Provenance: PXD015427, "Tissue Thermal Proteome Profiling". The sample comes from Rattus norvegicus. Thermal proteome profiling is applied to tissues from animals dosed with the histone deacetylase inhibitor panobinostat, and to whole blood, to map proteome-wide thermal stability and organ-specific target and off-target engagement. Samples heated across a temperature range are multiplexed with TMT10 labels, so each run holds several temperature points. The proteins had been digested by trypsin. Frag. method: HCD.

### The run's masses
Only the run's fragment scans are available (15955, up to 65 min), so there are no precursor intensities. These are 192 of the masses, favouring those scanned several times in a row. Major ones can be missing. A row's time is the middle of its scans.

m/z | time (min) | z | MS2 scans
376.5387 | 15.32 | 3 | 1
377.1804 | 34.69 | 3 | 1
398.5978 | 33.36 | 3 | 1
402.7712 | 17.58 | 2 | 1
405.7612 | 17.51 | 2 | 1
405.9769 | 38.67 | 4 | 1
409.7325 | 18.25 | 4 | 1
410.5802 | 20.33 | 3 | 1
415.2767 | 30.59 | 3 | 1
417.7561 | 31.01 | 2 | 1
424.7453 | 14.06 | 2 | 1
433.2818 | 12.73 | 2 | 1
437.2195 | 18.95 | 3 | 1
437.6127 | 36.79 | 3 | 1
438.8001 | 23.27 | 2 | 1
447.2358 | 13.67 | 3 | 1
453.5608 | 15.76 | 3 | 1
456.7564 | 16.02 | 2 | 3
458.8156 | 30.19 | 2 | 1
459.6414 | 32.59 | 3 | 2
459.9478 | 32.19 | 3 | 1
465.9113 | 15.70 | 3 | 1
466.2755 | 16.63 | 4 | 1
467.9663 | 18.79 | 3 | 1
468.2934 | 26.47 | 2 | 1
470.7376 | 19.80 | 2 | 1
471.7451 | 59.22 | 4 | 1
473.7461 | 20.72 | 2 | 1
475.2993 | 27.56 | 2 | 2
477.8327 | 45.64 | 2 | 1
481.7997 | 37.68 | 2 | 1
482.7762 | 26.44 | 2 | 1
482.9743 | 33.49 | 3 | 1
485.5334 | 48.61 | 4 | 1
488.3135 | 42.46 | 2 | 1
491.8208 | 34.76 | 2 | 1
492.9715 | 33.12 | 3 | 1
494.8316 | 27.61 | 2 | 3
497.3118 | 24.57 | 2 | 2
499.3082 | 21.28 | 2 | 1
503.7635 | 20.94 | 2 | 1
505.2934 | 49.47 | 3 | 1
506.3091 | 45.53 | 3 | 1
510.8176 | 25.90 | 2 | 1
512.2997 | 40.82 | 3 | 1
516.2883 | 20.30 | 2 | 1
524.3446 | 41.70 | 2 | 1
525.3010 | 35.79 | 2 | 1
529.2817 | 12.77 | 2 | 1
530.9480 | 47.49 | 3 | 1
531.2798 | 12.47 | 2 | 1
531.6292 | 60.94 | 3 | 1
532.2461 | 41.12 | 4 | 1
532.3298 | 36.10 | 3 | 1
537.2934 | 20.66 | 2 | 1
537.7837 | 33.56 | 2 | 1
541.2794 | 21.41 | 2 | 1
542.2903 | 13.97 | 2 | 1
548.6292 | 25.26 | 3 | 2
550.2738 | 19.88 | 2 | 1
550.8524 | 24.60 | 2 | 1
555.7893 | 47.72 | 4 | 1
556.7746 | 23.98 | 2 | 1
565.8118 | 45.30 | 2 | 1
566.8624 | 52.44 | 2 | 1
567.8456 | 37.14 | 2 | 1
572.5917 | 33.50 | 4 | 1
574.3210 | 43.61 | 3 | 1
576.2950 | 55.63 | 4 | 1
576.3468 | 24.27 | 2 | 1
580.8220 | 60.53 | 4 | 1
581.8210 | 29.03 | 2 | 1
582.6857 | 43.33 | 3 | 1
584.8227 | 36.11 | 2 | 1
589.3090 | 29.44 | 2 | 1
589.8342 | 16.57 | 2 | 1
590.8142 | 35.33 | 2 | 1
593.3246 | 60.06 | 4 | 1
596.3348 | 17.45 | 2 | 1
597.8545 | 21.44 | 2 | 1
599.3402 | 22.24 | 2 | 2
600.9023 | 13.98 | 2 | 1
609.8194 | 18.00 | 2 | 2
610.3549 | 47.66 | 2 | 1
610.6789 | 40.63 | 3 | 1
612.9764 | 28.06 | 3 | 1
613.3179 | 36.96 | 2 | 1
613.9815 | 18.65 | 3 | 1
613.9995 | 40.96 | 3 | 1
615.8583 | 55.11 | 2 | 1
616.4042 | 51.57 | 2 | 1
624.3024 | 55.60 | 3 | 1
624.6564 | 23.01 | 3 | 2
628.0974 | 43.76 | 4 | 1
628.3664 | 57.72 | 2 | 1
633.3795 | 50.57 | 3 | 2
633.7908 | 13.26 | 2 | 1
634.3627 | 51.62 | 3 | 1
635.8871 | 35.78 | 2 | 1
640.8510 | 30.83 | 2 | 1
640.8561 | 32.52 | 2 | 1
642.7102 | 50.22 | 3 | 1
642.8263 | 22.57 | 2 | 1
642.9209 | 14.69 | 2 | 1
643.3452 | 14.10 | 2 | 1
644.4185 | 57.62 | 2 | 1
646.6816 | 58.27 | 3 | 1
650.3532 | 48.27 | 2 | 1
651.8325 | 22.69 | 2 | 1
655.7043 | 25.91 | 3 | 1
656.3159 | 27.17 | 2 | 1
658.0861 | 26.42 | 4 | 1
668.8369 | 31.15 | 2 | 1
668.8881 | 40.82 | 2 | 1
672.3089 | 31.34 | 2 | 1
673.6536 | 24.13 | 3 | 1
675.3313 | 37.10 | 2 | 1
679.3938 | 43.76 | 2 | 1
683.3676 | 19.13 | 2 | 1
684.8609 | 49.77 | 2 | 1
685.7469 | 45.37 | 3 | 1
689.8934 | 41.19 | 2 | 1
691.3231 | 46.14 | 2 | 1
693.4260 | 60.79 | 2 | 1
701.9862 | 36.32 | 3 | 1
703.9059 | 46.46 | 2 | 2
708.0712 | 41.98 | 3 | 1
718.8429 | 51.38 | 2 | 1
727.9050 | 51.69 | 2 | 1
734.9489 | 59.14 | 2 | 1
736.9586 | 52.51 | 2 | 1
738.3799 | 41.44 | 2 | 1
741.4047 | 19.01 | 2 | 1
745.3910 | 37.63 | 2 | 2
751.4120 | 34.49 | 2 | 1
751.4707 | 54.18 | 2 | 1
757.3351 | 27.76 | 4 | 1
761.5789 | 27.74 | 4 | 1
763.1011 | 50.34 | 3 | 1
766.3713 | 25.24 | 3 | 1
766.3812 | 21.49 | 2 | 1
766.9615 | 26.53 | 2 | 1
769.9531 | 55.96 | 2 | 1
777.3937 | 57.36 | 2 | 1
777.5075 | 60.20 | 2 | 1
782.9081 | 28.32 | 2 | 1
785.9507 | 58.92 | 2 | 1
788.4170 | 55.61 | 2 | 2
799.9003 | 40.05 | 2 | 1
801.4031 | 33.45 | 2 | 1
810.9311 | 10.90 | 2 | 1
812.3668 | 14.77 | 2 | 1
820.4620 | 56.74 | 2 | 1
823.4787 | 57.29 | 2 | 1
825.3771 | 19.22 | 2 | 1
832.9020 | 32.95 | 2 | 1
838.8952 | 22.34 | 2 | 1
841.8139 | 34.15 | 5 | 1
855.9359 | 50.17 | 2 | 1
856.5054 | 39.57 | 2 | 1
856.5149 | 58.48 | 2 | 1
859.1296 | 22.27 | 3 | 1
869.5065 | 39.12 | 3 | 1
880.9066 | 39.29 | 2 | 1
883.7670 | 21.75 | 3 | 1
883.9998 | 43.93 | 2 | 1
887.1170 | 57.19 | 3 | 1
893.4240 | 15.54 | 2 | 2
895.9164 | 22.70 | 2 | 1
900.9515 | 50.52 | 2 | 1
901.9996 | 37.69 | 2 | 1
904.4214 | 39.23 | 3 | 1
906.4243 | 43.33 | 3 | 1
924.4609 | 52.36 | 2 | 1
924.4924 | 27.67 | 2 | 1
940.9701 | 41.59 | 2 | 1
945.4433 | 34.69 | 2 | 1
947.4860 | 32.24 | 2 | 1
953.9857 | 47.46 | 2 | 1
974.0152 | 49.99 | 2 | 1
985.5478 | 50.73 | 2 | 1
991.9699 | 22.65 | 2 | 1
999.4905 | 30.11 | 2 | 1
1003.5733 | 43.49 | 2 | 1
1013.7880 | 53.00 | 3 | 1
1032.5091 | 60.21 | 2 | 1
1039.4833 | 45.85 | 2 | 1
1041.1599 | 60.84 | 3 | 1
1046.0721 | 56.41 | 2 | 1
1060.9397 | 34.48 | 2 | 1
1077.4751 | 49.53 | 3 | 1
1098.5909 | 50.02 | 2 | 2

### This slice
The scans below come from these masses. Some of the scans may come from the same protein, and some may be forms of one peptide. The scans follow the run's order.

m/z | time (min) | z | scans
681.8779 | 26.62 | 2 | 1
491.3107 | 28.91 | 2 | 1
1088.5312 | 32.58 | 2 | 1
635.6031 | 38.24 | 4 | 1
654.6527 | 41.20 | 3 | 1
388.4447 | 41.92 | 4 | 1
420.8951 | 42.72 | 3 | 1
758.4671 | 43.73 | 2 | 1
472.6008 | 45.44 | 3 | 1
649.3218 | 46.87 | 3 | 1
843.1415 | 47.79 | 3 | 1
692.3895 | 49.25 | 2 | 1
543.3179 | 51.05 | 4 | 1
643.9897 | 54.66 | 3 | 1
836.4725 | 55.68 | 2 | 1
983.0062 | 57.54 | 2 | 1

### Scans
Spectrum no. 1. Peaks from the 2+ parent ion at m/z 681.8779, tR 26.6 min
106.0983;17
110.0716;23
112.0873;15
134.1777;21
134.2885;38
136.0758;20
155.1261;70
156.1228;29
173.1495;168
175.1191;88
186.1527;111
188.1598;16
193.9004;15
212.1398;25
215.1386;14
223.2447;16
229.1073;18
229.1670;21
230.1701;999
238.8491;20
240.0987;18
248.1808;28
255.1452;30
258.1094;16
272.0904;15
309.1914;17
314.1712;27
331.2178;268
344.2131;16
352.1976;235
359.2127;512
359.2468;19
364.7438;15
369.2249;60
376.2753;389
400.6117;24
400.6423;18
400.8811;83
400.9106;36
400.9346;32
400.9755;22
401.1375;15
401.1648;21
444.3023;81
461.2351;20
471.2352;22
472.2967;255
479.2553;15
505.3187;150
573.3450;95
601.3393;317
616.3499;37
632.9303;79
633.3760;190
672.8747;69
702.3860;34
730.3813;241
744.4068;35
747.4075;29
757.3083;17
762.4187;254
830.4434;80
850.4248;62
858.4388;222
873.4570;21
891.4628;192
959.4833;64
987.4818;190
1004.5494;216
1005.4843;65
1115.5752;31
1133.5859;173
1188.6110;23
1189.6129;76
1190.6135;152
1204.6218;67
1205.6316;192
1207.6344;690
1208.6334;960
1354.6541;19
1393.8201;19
Fragment assignments: 230.1701 tag ion | 359.2127 b1 | 376.2753 y1 | 601.3393 b3 | 331.2178 a1 | 472.2967 b2 | 762.4187 y4 | 730.3813 b4 | 858.4388 b5 | 1004.5494 y6 | 891.4628 y5 | 633.3760 y3 | 987.4818 b6 | 505.3187 y2 | 573.3450 a3 | 444.3023 a2 | 830.4434 a5 | 672.8747 p-H2O++ | 959.4833 a6 | 616.3499 y3-NH3 | 744.4068 y4-H2O | 702.3860 a4 | 873.4570 y5-H2O | 359.2468 y1-NH3 | 240.0987 internal EQ-H2O | 258.1094 internal EQ
Putative peptide: [TMT6plex]-ELEEQEK[TMT6plex]
Estimated confidence: 90%
Could also be: [TMT6plex]-EIEEQEK[TMT6plex] (5%)
These differ only by I and L, which have the same mass.

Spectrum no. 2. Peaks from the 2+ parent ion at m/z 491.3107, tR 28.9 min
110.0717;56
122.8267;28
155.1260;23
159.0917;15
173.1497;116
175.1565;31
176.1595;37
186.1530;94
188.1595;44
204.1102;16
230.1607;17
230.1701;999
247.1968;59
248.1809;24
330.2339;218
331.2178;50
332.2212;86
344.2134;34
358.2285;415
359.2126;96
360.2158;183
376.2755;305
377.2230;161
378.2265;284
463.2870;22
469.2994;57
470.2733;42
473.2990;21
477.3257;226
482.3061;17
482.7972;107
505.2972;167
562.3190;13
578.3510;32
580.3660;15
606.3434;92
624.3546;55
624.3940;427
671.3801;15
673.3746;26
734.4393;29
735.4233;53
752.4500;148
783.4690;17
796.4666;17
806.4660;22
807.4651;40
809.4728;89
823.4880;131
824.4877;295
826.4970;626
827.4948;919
Fragment assignments: none
Putative peptide: unidentified

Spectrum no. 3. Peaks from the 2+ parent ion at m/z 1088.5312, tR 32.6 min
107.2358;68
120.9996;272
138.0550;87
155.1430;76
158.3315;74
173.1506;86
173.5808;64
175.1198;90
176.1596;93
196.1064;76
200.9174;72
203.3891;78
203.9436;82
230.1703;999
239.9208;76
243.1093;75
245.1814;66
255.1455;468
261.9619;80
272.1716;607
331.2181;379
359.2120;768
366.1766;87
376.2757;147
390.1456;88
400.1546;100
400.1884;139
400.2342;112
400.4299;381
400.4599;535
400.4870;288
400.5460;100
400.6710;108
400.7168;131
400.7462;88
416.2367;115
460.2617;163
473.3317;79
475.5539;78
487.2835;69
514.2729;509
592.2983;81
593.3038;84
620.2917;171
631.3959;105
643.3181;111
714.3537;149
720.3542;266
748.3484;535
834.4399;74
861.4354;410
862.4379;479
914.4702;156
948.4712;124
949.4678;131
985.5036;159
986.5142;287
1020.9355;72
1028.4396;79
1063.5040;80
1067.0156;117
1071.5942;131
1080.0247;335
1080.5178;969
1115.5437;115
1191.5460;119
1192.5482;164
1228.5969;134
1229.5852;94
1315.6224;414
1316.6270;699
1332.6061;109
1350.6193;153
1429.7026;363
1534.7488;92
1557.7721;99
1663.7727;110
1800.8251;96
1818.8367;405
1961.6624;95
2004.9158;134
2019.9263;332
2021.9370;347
Fragment assignments: 230.1703 tag ion | 359.2120 b1 | 272.1716 y2 | 748.3484 b4 | 514.2729 y4 | 255.1455 y2-NH3 | 1315.6224 y12 | 861.4354 b5 | 331.2181 a1 | 1080.0247 p-NH3++ | 720.3542 a4 | 620.2917 b3 | 1192.5482 b8 iso1 | 460.2617 b2 | 985.5036 y9 | 914.4702 y8 | 714.3537 y6 | 1228.5969 y11 | 949.4678 b6 iso1 | 948.4712 b6 | 1191.5460 b8 | 400.2342 y3 | 643.3181 y5 | 1332.6061 b10-NH3 | 1800.8251 y16-NH3 | 175.1198 y1 | 390.1456 internal TC[Carbamidomethyl]Q | 592.2983 a3
Putative peptide: [TMT6plex]-ETC[Carbamidomethyl]QLSNEASIAENQPR
Estimated confidence: 99%
Could also be: none close

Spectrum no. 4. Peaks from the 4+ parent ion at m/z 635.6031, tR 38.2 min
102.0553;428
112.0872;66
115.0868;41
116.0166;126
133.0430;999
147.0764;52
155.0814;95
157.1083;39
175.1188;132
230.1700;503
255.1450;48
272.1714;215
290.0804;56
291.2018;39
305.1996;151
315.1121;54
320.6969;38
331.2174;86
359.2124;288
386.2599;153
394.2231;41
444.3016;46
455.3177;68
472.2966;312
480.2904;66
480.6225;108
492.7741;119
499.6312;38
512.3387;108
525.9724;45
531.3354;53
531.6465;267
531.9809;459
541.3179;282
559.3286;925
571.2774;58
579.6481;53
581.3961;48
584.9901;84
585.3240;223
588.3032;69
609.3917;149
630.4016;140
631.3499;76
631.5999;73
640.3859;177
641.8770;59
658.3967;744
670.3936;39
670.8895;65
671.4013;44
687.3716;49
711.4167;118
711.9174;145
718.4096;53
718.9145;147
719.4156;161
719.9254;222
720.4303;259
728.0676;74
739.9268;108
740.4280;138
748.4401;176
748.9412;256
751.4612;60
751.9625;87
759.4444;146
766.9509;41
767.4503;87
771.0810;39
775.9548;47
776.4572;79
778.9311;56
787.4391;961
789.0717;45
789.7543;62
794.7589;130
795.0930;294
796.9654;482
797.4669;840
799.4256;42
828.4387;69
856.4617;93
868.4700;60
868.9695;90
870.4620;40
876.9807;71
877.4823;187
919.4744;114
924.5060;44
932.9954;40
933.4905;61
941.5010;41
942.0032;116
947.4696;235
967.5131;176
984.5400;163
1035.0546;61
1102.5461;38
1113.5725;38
Fragment assignments: 133.0430 imm. C(cam) | 787.4391 b5 | 559.3286 b3 | 797.4669 y12++ iso1 | 658.3967 b4 | 230.1700 tag ion | 796.9654 y12++ | 531.9809 y12+++ iso1 | 102.0553 imm. E | 472.2966 b2 | 359.2124 b1 | 541.3179 b3-H2O | 531.6465 y12+++ | 720.4303 y10++ iso1 | 748.9412 y11++ iso1 | 947.4696 b6 | 719.9254 y10++ | 272.1714 y2 | 640.3859 b4-H2O | 967.5131 y8-NH3 | 748.4401 y11++ | 984.5400 y8 | 609.3917 internal PGPK[TMT6plex] | 759.4444 a5 | 711.9174 y10-NH3++ iso1 | 630.4016 a4 | 740.4280 y11-NH3++ iso1 | 175.1188 y1 | 492.7741 y8++ | 711.4167 y10-NH3++ | 919.4744 a6 | 512.3387 internal GPK[TMT6plex] | 739.9268 y11-NH3++ | 480.6225 y10+++ iso1 | 155.0814 internal PG | 868.9695 y13-NH3++ iso1 | 331.2174 a1 | 584.9901 y13+++ | 631.3499 p-NH3++++ | 631.5999 p-NH3++++ iso1 | 876.9807 y13++ | 588.3032 y4 | 455.3177 internal PK[TMT6plex] | 480.2904 y10+++ | 112.0872 imm. R-NH3 | 933.4905 y14-NH3++ iso1 | 868.4700 y13-NH3++ | 571.2774 y4-NH3 | 290.0804 internal EC[Carbamidomethyl] | 315.1121 internal C[Carbamidomethyl]PG | 531.3354 a3 | 687.3716 y5 | 255.1450 y2-NH3 | 444.3016 a2 | 671.4013 y9++ | 941.5010 y14++ | 932.9954 y14-NH3++ | 157.1083 y1-H2O
Putative peptide: [TMT6plex]-ELSVEC[Carbamidomethyl]PGPK[TMT6plex]PSLVC[Carbamidomethyl]RPR
Estimated confidence: 99%
Could also be: none close

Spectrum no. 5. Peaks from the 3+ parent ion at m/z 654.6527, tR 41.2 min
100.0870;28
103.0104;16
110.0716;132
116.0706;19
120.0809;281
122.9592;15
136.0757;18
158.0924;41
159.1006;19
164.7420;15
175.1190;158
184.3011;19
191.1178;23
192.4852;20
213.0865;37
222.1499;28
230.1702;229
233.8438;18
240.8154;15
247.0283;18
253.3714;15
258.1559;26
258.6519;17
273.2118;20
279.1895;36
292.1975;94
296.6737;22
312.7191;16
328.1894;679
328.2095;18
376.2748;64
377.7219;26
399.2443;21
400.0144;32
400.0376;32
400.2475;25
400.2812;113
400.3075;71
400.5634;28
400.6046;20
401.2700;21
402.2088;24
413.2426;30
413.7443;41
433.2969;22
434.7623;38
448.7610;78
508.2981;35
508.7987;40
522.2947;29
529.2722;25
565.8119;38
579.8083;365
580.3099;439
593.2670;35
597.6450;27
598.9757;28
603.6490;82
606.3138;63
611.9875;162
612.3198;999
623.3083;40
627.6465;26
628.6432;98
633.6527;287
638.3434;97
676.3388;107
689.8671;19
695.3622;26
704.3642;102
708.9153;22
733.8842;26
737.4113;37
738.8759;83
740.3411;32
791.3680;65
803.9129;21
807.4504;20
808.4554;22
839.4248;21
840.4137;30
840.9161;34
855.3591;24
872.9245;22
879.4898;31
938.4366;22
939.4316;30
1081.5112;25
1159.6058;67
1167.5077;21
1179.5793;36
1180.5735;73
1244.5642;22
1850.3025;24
Fragment assignments: 328.1894 b4++ | 580.3099 b9++ iso1 | 579.8083 b9++ | 120.0809 imm. F | 230.1702 tag ion | 175.1190 y1 | 638.3434 b4-NH3 | 738.8759 b12-NH3++ | 448.7610 b7++ | 158.0924 y1-NH3 | 737.4113 b5-NH3 | 593.2670 y5-CH4SO | 740.3411 y6-CH4SO | 879.4898 b7-NH3 | 413.2426 b6++ | 522.2947 b8++ | 222.1499 b2++ | 377.7219 b5++ | 258.1559 y2-CH4SO | 808.4554 b6-NH3
Putative peptide: [TMT6plex]-GRPDVAAFDFTSM[Oxidation]M[Oxidation]R
Estimated confidence: 99%
Could also be: none close

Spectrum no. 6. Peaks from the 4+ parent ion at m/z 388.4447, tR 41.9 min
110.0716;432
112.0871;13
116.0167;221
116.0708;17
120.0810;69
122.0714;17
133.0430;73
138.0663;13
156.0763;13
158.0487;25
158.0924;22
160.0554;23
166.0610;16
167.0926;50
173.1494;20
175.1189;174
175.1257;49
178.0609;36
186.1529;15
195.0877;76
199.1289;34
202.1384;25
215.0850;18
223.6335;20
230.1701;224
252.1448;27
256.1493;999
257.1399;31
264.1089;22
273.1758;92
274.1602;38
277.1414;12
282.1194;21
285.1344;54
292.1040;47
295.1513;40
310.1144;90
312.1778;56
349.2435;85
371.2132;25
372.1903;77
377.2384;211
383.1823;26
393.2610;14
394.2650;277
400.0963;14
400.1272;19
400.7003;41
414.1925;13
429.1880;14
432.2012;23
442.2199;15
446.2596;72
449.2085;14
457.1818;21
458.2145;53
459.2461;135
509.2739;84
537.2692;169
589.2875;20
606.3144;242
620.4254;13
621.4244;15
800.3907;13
Fragment assignments: 110.0716 imm. H | 606.3144 y4 | 230.1701 tag ion | 377.2384 b1 | 175.1189 y1 | 537.2692 b2 | 459.2461 y3 | 310.1144 internal DGH | 349.2435 a1 | 509.2739 a2 | 372.1903 y5++ | 133.0430 imm. C(cam) | 120.0810 imm. F | 312.1778 y2 | 458.2145 y7++ | 400.7003 y6++ | 295.1513 y2-NH3 | 432.2012 internal HFF | 158.0924 y1-NH3 | 457.1818 internal DGHF | 589.2875 y4-NH3 | 442.2199 y3-NH3 | 449.2085 y7-H2O++ | 800.3907 y6 | 112.0871 imm. R-NH3
Putative peptide: [TMT6plex]-FC[Carbamidomethyl]VDGHFFHR
Estimated confidence: 99%
Could also be: none close

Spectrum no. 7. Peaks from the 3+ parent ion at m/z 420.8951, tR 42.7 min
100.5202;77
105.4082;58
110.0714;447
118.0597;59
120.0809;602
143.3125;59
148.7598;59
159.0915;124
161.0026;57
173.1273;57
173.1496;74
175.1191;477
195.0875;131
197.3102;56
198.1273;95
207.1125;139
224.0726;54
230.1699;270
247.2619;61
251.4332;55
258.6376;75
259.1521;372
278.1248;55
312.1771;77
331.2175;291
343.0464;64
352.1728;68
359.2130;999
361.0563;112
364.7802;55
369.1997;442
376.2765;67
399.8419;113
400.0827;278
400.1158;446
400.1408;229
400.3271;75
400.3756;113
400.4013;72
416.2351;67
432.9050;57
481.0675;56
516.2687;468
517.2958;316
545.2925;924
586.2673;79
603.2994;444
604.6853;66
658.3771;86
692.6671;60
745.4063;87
Fragment assignments: 359.2130 b1 | 545.2925 b2 | 120.0809 imm. F | 175.1191 y1 | 516.2687 y4 | 110.0714 imm. H | 603.2994 y5 | 369.1997 y3 | 517.2958 a2 | 331.2175 a1 | 230.1699 tag ion | 195.0875 internal GH | 159.0915 imm. W | 745.4063 b4 | 658.3771 b3 | 312.1771 y2 | 258.6376 y4++ | 352.1728 y3-NH3
Putative peptide: [TMT6plex]-EWISFGHR
Estimated confidence: 65%
Could also be: [TMT6plex]-EWLSFGHR (35%)
These differ only by I and L, which have the same mass.

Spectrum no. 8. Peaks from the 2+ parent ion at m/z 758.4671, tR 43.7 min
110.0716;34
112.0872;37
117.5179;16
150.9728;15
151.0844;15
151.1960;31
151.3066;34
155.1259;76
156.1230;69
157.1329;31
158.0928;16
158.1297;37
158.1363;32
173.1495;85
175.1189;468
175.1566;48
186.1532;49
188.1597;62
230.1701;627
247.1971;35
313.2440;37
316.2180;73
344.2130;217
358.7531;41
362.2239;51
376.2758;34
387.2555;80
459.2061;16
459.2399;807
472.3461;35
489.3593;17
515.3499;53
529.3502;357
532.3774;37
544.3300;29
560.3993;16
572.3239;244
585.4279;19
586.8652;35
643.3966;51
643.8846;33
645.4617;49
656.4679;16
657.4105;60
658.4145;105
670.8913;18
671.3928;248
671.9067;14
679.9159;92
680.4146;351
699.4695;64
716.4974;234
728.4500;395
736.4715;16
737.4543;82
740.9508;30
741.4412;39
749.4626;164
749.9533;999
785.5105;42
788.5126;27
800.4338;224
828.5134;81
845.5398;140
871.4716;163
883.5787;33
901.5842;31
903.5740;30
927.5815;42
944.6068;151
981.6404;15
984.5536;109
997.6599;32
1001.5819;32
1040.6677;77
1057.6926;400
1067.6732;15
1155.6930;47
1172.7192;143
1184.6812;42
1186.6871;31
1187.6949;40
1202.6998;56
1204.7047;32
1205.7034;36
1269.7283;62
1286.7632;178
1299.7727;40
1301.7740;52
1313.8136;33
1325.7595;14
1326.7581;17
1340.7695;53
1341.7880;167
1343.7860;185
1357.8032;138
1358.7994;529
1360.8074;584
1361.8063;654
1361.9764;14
Fragment assignments: 749.9533 p-NH3++ | 459.2399 b2 | 230.1701 tag ion | 175.1189 y1 | 1057.6926 y7 | 529.3502 y7++ | 671.3928 b4 | 572.3239 b3 | 716.4974 y4 | 800.4338 b5 | 344.2130 b1 | 749.4626 p-H2O++ | 871.4716 b6 | 944.6068 y6 | 1172.7192 y8 | 845.5398 y5 | 984.5536 b7 | 828.5134 y5-NH3 | 1040.6677 y7-NH3 | 316.2180 a1 | 699.4695 y4-NH3 | 515.3499 y2-NH3 | 643.3966 a4 | 645.4617 y3 | 1155.6930 y8-NH3 | 927.5815 y6-NH3 | 358.7531 y4++ | 532.3774 y2 | 112.0872 imm. R-NH3 | 586.8652 y8++ | 544.3300 a3 | 158.0928 y1-NH3
Putative peptide: [TMT6plex]-NDLVEALK[TMT6plex]R
Estimated confidence: 99%
Could also be: none close

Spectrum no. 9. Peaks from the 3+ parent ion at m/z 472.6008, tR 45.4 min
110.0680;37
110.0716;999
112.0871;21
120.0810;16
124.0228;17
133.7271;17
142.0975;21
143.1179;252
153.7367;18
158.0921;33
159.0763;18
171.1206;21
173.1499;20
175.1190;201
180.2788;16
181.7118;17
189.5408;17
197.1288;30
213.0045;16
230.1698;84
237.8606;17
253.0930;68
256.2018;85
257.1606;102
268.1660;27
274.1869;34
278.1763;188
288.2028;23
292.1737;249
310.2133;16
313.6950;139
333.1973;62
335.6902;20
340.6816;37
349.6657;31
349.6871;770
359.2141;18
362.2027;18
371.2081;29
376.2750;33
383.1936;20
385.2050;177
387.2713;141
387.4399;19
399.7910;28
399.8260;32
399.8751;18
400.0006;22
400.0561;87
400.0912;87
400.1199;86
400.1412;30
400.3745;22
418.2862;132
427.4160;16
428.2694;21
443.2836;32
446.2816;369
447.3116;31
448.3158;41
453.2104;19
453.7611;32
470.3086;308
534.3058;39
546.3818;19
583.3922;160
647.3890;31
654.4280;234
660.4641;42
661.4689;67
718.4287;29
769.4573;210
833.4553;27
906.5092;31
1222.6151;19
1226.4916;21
Fragment assignments: none
Putative peptide: unknown

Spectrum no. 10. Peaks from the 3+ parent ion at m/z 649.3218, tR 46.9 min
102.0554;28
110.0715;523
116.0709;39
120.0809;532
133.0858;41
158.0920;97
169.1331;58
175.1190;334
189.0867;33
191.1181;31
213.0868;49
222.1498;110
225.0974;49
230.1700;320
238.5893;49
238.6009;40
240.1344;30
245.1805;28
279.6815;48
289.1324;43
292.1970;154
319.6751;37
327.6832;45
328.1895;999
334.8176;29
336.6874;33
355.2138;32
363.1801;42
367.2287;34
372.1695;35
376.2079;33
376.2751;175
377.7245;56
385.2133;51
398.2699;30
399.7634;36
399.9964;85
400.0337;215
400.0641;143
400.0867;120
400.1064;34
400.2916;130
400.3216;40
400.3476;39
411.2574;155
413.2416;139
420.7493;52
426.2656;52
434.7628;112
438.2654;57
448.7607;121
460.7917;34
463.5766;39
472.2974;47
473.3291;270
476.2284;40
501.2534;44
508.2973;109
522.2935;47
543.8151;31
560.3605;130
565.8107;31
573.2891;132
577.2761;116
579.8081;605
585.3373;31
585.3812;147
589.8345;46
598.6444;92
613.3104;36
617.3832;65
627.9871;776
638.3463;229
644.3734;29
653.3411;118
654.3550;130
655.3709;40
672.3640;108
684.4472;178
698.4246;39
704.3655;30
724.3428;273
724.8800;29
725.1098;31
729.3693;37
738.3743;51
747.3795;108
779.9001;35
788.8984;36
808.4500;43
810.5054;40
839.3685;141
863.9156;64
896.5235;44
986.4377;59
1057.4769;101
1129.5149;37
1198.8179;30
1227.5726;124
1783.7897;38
Compared with scan 5, the neutral mass is about 15.99 Da lighter. The peaks in common include that scan's b2++, b4++, b5++, b6++, b7++, b8++, b9++ and y1.
Fragment assignments: 328.1895 b4++ | 627.9871 p-CH4SO+++ | 579.8081 b9++ | 120.0809 imm. F | 175.1190 y1 | 230.1700 tag ion | 724.3428 y6-CH4SO | 638.3463 b4-NH3 | 839.3685 y7-CH4SO | 413.2416 b6++ | 448.7607 b7++ | 653.3411 b10++ | 577.2761 y5-CH4SO | 222.1498 b2++ | 747.3795 b12++ | 1057.4769 y9-CH4SO | 158.0920 y1-NH3 | 986.4377 y8-CH4SO | 377.7245 b5++ | 426.2656 b2-NH3 | 738.3743 b12-H2O++ | 522.2935 b8++ | 289.1324 y2-NH3 | 808.4500 b6-NH3 | 655.3709 b4 | 476.2284 y4-CH4SO | 319.6751 b4-NH3++
Putative peptide: [TMT6plex]-GRPDVAAFDFTSM[Oxidation]MR
Estimated confidence: 95%
Could also be: none close

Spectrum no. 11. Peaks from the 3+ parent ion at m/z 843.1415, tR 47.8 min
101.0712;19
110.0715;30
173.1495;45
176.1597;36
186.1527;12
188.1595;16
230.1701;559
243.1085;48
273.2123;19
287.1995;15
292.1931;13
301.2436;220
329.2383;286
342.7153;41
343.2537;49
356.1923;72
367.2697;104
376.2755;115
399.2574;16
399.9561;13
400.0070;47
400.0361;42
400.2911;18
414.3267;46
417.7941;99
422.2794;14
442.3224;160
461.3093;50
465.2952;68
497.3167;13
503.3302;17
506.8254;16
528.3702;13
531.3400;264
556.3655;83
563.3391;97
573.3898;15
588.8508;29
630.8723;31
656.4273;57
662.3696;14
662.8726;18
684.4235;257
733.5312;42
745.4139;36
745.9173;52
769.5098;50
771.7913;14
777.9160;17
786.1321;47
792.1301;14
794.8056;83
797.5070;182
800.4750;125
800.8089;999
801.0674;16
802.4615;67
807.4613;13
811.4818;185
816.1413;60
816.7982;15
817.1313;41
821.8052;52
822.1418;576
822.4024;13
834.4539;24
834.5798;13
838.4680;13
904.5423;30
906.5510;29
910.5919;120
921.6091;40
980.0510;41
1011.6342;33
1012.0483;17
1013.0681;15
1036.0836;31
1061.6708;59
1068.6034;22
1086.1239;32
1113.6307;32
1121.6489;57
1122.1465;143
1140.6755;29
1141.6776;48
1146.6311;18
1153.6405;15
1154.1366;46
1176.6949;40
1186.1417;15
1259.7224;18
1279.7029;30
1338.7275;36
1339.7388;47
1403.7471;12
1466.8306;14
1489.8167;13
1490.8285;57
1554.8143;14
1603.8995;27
Fragment assignments: 230.1701 tag ion | 329.2383 b1 | 531.3400 y6-CH4SO++ | 684.4235 b4 | 301.2436 a1 | 797.5070 b5 | 442.3224 b2 | 910.5919 b6 | 376.2755 y1 | 367.2697 y2++ | 417.7941 y3++ | 563.3391 y6++ | 556.3655 b3 | 356.1923 internal INQ | 1061.6708 y6-CH4SO | 656.4273 a4 | 821.8052 p-CH4SO+++ | 461.3093 y4++ | 769.5098 a5 | 414.3267 a2 | 733.5312 y2 | 1176.6949 y7-CH4SO | 921.6091 y4 | 1011.6342 b7 | 1140.6755 b8 | 101.0712 imm. Q | 834.5798 y3 | 528.3702 a3
Putative peptide: [TMT6plex]-VINQILTEM[Oxidation]DGM[Oxidation]STK[TMT6plex]K[TMT6plex]
Estimated confidence: 99%
Could also be: none close

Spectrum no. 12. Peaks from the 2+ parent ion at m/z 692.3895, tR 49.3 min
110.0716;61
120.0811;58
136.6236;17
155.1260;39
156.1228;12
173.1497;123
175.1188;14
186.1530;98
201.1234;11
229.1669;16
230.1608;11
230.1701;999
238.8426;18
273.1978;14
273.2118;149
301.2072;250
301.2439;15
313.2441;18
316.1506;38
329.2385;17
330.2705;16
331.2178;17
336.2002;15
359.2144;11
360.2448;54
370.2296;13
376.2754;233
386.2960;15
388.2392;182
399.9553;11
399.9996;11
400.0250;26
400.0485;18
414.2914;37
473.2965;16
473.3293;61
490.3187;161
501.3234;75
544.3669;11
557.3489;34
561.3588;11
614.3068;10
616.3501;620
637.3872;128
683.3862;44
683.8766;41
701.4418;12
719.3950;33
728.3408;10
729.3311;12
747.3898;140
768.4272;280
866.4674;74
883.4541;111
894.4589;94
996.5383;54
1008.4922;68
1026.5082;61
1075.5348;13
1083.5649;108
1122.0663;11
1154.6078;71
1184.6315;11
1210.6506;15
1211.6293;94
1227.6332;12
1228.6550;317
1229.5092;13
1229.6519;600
Fragment assignments: 230.1701 tag ion | 616.3501 b4 | 768.4272 y4 | 301.2072 b1 | 376.2754 y1 | 388.2392 b2 | 490.3187 y2 | 273.2118 a1 | 747.3898 b5 | 637.3872 y3 | 883.4541 y5 | 1083.5649 y7 | 894.4589 b6 | 501.3234 b3 | 866.4674 a6 | 1008.4922 b7 | 473.3293 a3 | 120.0811 imm. F | 996.5383 y6 | 360.2448 a2 | 683.3862 p-H2O++ | 683.8766 p-NH3++ | 316.1506 internal SLD | 719.3950 a5 | 473.2965 y2-NH3 | 370.2296 b2-H2O | 201.1234 internal SL
Putative peptide: [TMT6plex]-ASLDMFNK[TMT6plex]
Estimated confidence: 99%
Could also be: none close

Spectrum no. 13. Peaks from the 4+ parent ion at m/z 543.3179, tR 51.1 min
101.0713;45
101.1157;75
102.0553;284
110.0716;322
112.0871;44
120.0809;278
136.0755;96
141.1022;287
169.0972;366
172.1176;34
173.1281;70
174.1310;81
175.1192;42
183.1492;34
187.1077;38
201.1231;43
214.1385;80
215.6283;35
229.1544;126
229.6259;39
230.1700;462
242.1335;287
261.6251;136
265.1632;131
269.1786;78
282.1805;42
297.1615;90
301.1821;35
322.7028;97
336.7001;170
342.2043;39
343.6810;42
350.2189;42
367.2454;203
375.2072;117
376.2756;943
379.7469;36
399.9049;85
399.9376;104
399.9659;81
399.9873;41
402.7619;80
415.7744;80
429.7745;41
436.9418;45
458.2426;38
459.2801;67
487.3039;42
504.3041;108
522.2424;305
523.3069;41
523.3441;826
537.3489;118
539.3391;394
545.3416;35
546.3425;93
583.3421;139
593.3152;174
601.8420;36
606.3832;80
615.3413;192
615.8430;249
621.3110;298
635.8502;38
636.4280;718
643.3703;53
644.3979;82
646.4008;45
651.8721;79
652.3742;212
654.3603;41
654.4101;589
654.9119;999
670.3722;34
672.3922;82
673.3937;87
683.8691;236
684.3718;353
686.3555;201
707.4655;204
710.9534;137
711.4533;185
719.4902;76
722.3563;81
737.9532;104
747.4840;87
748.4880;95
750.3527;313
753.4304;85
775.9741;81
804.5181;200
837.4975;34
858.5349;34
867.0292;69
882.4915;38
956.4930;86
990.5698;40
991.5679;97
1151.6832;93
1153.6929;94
Fragment assignments: 376.2756 y1 | 523.3441 y2 | 636.4280 y3 | 654.4101 y9++ | 230.1700 tag ion | 684.3718 b9++ iso1 | 110.0716 imm. H | 750.3527 b4 | 522.2424 b2 | 621.3110 b3 | 102.0553 imm. E | 120.0809 imm. F | 615.8430 b8++ iso1 | 683.8691 b9++ | 707.4655 y4 | 367.2454 internal PLR | 804.5181 y5 | 615.3413 b8++ | 711.4533 y10++ iso1 | 593.3152 a3 | 710.9534 y10++ | 504.3041 internal PLRH | 672.3922 internal PLRHPA | 722.3563 a4 | 402.7619 y5++ | 112.0871 imm. R-NH3 | 282.1805 internal PAL | 342.2043 internal VEL
Putative peptide: [TMT6plex]-EM[Dioxidation]VELPLRHPALFK[TMT6plex]
Estimated confidence: 90%
Could also be: none close

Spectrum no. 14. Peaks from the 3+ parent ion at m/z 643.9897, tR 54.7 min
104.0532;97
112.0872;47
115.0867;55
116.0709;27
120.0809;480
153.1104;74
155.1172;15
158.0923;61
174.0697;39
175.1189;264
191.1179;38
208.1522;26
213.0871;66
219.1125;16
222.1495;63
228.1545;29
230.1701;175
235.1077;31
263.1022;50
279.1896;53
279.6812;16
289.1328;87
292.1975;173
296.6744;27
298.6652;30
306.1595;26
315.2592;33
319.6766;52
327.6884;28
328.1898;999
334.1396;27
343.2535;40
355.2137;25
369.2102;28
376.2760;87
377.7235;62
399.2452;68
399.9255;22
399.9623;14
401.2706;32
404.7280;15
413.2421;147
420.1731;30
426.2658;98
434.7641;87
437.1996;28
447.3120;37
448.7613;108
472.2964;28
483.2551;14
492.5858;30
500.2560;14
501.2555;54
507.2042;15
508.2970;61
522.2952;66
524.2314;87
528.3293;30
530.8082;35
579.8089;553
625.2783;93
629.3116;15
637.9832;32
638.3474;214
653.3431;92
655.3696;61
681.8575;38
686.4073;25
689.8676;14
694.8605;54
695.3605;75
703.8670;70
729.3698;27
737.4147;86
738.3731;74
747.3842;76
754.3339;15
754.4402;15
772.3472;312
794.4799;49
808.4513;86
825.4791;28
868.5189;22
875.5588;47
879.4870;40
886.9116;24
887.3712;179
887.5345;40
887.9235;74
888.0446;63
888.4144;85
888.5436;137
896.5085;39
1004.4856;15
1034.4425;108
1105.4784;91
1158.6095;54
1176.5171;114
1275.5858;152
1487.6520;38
Against scan 10, the neutral mass is about 16.00 Da lighter. Shared peaks include that scan's b5++, b6++, b7++, b8++, b9++, b10++, b12++ and y1.
Fragment assignments: 328.1898 b4++ | 579.8089 b9++ | 120.0809 imm. F | 772.3472 y6 | 175.1189 y1 | 638.3474 b4-NH3 | 887.3712 y7 | 230.1701 tag ion | 1275.5858 y11 | 413.2421 b6++ | 1176.5171 y10 | 448.7613 b7++ | 1034.4425 y8 | 426.2658 b2-NH3 | 104.0532 imm. M | 625.2783 y5 | 653.3431 b10++ | 1105.4784 y9 | 524.2314 y4 | 289.1328 y2-NH3 | 808.4513 b6-NH3 | 737.4147 b5-NH3 | 747.3842 b12++ | 695.3605 b11-H2O++ iso1 | 738.3731 b12-H2O++ | 703.8670 b11++ | 213.0871 internal PD | 522.2952 b8++ | 222.1495 b2++ | 377.7235 b5++ | 655.3696 b4 | 158.0923 y1-NH3 | 694.8605 b11-H2O++ | 1158.6095 b9 | 319.6766 b4-NH3++ | 263.1022 internal FD | 112.0872 imm. R-NH3 | 879.4870 b7-NH3 | 896.5085 b7 | 191.1179 internal AF-CO | 1487.6520 y13 | 637.9832 p-H2O+++ | 235.1077 internal FD-CO | 420.1731 y3-NH3 | 369.2102 b5-NH3++ | 437.1996 y3 | 825.4791 b6 | 334.1396 internal AFD | 306.1595 y2 | 868.5189 a7 | 219.1125 internal AF | 404.7280 b6-NH3++ | 507.2042 y4-NH3 | 754.4402 b5 | 754.3339 y6-H2O
Putative peptide: [TMT6plex]-GRPDVAAFDFTSMMR
Estimated confidence: 99%
Could also be: none close

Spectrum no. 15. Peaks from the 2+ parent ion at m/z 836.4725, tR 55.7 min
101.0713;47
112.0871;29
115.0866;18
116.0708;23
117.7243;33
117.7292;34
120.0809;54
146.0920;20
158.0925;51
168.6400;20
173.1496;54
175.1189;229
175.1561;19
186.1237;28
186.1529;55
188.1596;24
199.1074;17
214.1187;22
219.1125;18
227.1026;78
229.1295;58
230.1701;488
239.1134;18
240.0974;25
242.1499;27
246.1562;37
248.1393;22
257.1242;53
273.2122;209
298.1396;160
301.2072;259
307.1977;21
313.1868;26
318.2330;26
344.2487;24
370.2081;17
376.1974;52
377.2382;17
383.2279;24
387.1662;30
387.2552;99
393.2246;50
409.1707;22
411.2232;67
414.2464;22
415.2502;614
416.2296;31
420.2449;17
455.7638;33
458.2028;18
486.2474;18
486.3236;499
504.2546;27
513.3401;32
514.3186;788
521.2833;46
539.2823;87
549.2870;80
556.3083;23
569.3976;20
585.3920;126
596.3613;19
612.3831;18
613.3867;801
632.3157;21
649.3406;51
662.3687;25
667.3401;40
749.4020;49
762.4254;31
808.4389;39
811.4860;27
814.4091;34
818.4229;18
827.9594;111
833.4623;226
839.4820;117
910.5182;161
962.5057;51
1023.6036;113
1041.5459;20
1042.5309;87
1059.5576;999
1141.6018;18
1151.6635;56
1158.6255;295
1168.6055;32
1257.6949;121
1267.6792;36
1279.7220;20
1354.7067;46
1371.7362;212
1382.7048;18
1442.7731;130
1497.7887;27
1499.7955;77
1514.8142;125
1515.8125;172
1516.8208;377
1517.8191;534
Fragment assignments: 1059.5576 y9 | 613.3867 b4 | 514.3186 b3 | 415.2502 b2 | 486.3236 a3 | 230.1701 tag ion | 1158.6255 y10 | 301.2072 b1 | 175.1189 y1 | 833.4623 y7 | 1371.7362 y12 | 273.2122 a1 | 910.5182 b7 | 298.1396 internal PEA | 585.3920 a4 | 1257.6949 y11 | 839.4820 b6 | 1023.6036 b8 | 827.9594 p-NH3++ | 387.2552 a2 | 539.2823 internal PEALQ | 1042.5309 y9-NH3 | 227.1026 internal PE | 411.2232 internal PEAL | 229.1295 y2-NH3 | 1151.6635 b9 | 120.0809 imm. F | 257.1242 internal QQ | 376.1974 y3-NH3 | 649.3406 y5 | 962.5057 y8 | 158.0925 y1-NH3 | 393.2246 y3 | 101.0713 imm. Q | 521.2833 y4 | 1354.7067 y12-NH3 | 667.3401 internal PEALQQ | 246.1562 y2 | 762.4254 y6 | 112.0871 imm. R-NH3 | 186.1237 internal NV-CO | 811.4860 a6 | 242.1499 internal LQ | 504.2546 y4-NH3 | 313.1868 internal NVV | 214.1187 internal NV | 632.3157 y5-NH3 | 1279.7220 b10 | 1041.5459 y9-H2O | 596.3613 b4-NH3 | 1141.6018 y10-NH3 | 219.1125 internal FA | 370.2081 internal LQQ | 199.1074 internal PE-CO
Putative peptide: [TMT6plex]-ANVVPEALQQFAR
Estimated confidence: 99%
Could also be: none close

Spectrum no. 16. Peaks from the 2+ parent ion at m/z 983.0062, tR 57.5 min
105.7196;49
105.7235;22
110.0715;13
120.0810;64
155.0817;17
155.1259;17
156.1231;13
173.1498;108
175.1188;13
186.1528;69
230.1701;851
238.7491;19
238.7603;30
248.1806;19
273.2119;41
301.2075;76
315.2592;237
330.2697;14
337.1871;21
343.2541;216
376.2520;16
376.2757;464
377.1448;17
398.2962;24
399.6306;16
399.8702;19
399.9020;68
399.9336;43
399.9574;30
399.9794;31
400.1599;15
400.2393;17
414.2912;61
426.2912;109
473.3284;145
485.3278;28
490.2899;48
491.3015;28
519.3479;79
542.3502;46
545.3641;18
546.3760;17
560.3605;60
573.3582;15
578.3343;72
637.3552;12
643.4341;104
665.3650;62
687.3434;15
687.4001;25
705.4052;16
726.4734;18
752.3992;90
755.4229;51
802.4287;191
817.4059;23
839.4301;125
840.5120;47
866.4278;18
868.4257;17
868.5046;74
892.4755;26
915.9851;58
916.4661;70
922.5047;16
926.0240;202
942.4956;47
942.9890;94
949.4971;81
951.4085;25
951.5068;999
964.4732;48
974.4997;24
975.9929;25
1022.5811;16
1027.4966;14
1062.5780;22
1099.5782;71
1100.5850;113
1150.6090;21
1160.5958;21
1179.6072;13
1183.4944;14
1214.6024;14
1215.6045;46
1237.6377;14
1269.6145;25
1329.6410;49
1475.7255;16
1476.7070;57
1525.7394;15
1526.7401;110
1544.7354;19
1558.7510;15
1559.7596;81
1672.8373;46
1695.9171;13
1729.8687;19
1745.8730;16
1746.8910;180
Fragment assignments: 230.1701 tag ion | 376.2757 y1 | 315.2592 a1 | 343.2541 b1 | 802.4287 b5-CH4SO | 839.4301 y6 | 426.2912 b2-CH4SO | 752.3992 y5 | 949.4971 b6-CH4SO | 578.3343 y3 | 1099.5782 y8 | 120.0810 imm. F | 665.3650 y4 | 490.2899 b2 | 491.3015 y2 | 687.4001 b4-CH4SO | 974.4997 p-NH3++ | 1062.5780 b7-CH4SO | 866.4278 b5 | 377.1448 internal FND | 1475.7255 y11 | 573.3582 b3-CH4SO | 1558.7510 y12-CH4SO | 1525.7394 b12-CH4SO | 1214.6024 y9 | 637.3552 b3
Putative peptide: [TMT6plex]-LM[Oxidation]FNDFLSSSSDK[TMT6plex]
Estimated confidence: 99%
Could also be: none close

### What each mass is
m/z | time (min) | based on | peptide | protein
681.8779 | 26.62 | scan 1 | [TMT6plex]-ELEEQEK[TMT6plex] | Usp47
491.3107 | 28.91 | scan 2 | unknown | -
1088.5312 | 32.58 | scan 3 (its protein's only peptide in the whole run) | [TMT6plex]-ETC[Carbamidomethyl]QLSNEASIAENQPR | Pop1 (rests on one peptide)
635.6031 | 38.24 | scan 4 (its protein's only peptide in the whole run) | [TMT6plex]-ELSVEC[Carbamidomethyl]PGPK[TMT6plex]PSLVC[Carbamidomethyl]RPR | Ighm (rests on one peptide)
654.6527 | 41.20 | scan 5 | [TMT6plex]-GRPDVAAFDFTSM[Oxidation]M[Oxidation]R | Mical1
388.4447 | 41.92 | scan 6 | [TMT6plex]-FC[Carbamidomethyl]VDGHFFHR | Mical1
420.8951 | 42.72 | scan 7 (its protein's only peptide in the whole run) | [TMT6plex]-EWISFGHR (I or L uncertain) | Mtmr1 (rests on one peptide)
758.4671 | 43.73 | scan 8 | [TMT6plex]-NDLVEALK[TMT6plex]R | Capzb
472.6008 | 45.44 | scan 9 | unknown | -
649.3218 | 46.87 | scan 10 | [TMT6plex]-GRPDVAAFDFTSM[Oxidation]MR | Mical1
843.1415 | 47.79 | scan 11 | [TMT6plex]-VINQILTEM[Oxidation]DGM[Oxidation]STK[TMT6plex]K[TMT6plex] | Vcp
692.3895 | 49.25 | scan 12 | [TMT6plex]-ASLDMFNK[TMT6plex] | Hmgcs2
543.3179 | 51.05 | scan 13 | [TMT6plex]-EM[Dioxidation]VELPLRHPALFK[TMT6plex] | Vcp
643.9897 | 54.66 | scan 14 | [TMT6plex]-GRPDVAAFDFTSMMR | Mical1
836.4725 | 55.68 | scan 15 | [TMT6plex]-ANVVPEALQQFAR | Mical1
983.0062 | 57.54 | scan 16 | [TMT6plex]-LM[Oxidation]FNDFLSSSSDK[TMT6plex] | Hmgcs2

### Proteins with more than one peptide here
- Scans 5, 6, 10, 14 and 15: 3 peptides of [F-actin]-monooxygenase MICAL1 (Mical1, D3ZBP4). These scans cover residues 323-335, 357-371 and 694-703 of its 1047 residues.
- Scans 11 and 13: 2 peptides of Transitional endoplasmic reticulum ATPase (Vcp, P46462). These scans cover residues 218-231 and 600-615 of its 806 residues.
- Scans 12 and 16: 2 peptides of Hydroxymethylglutaryl-CoA synthase, mitochondrial (Hmgcs2, P22791). These scans cover residues 315-327 and 359-366 of its 508 residues.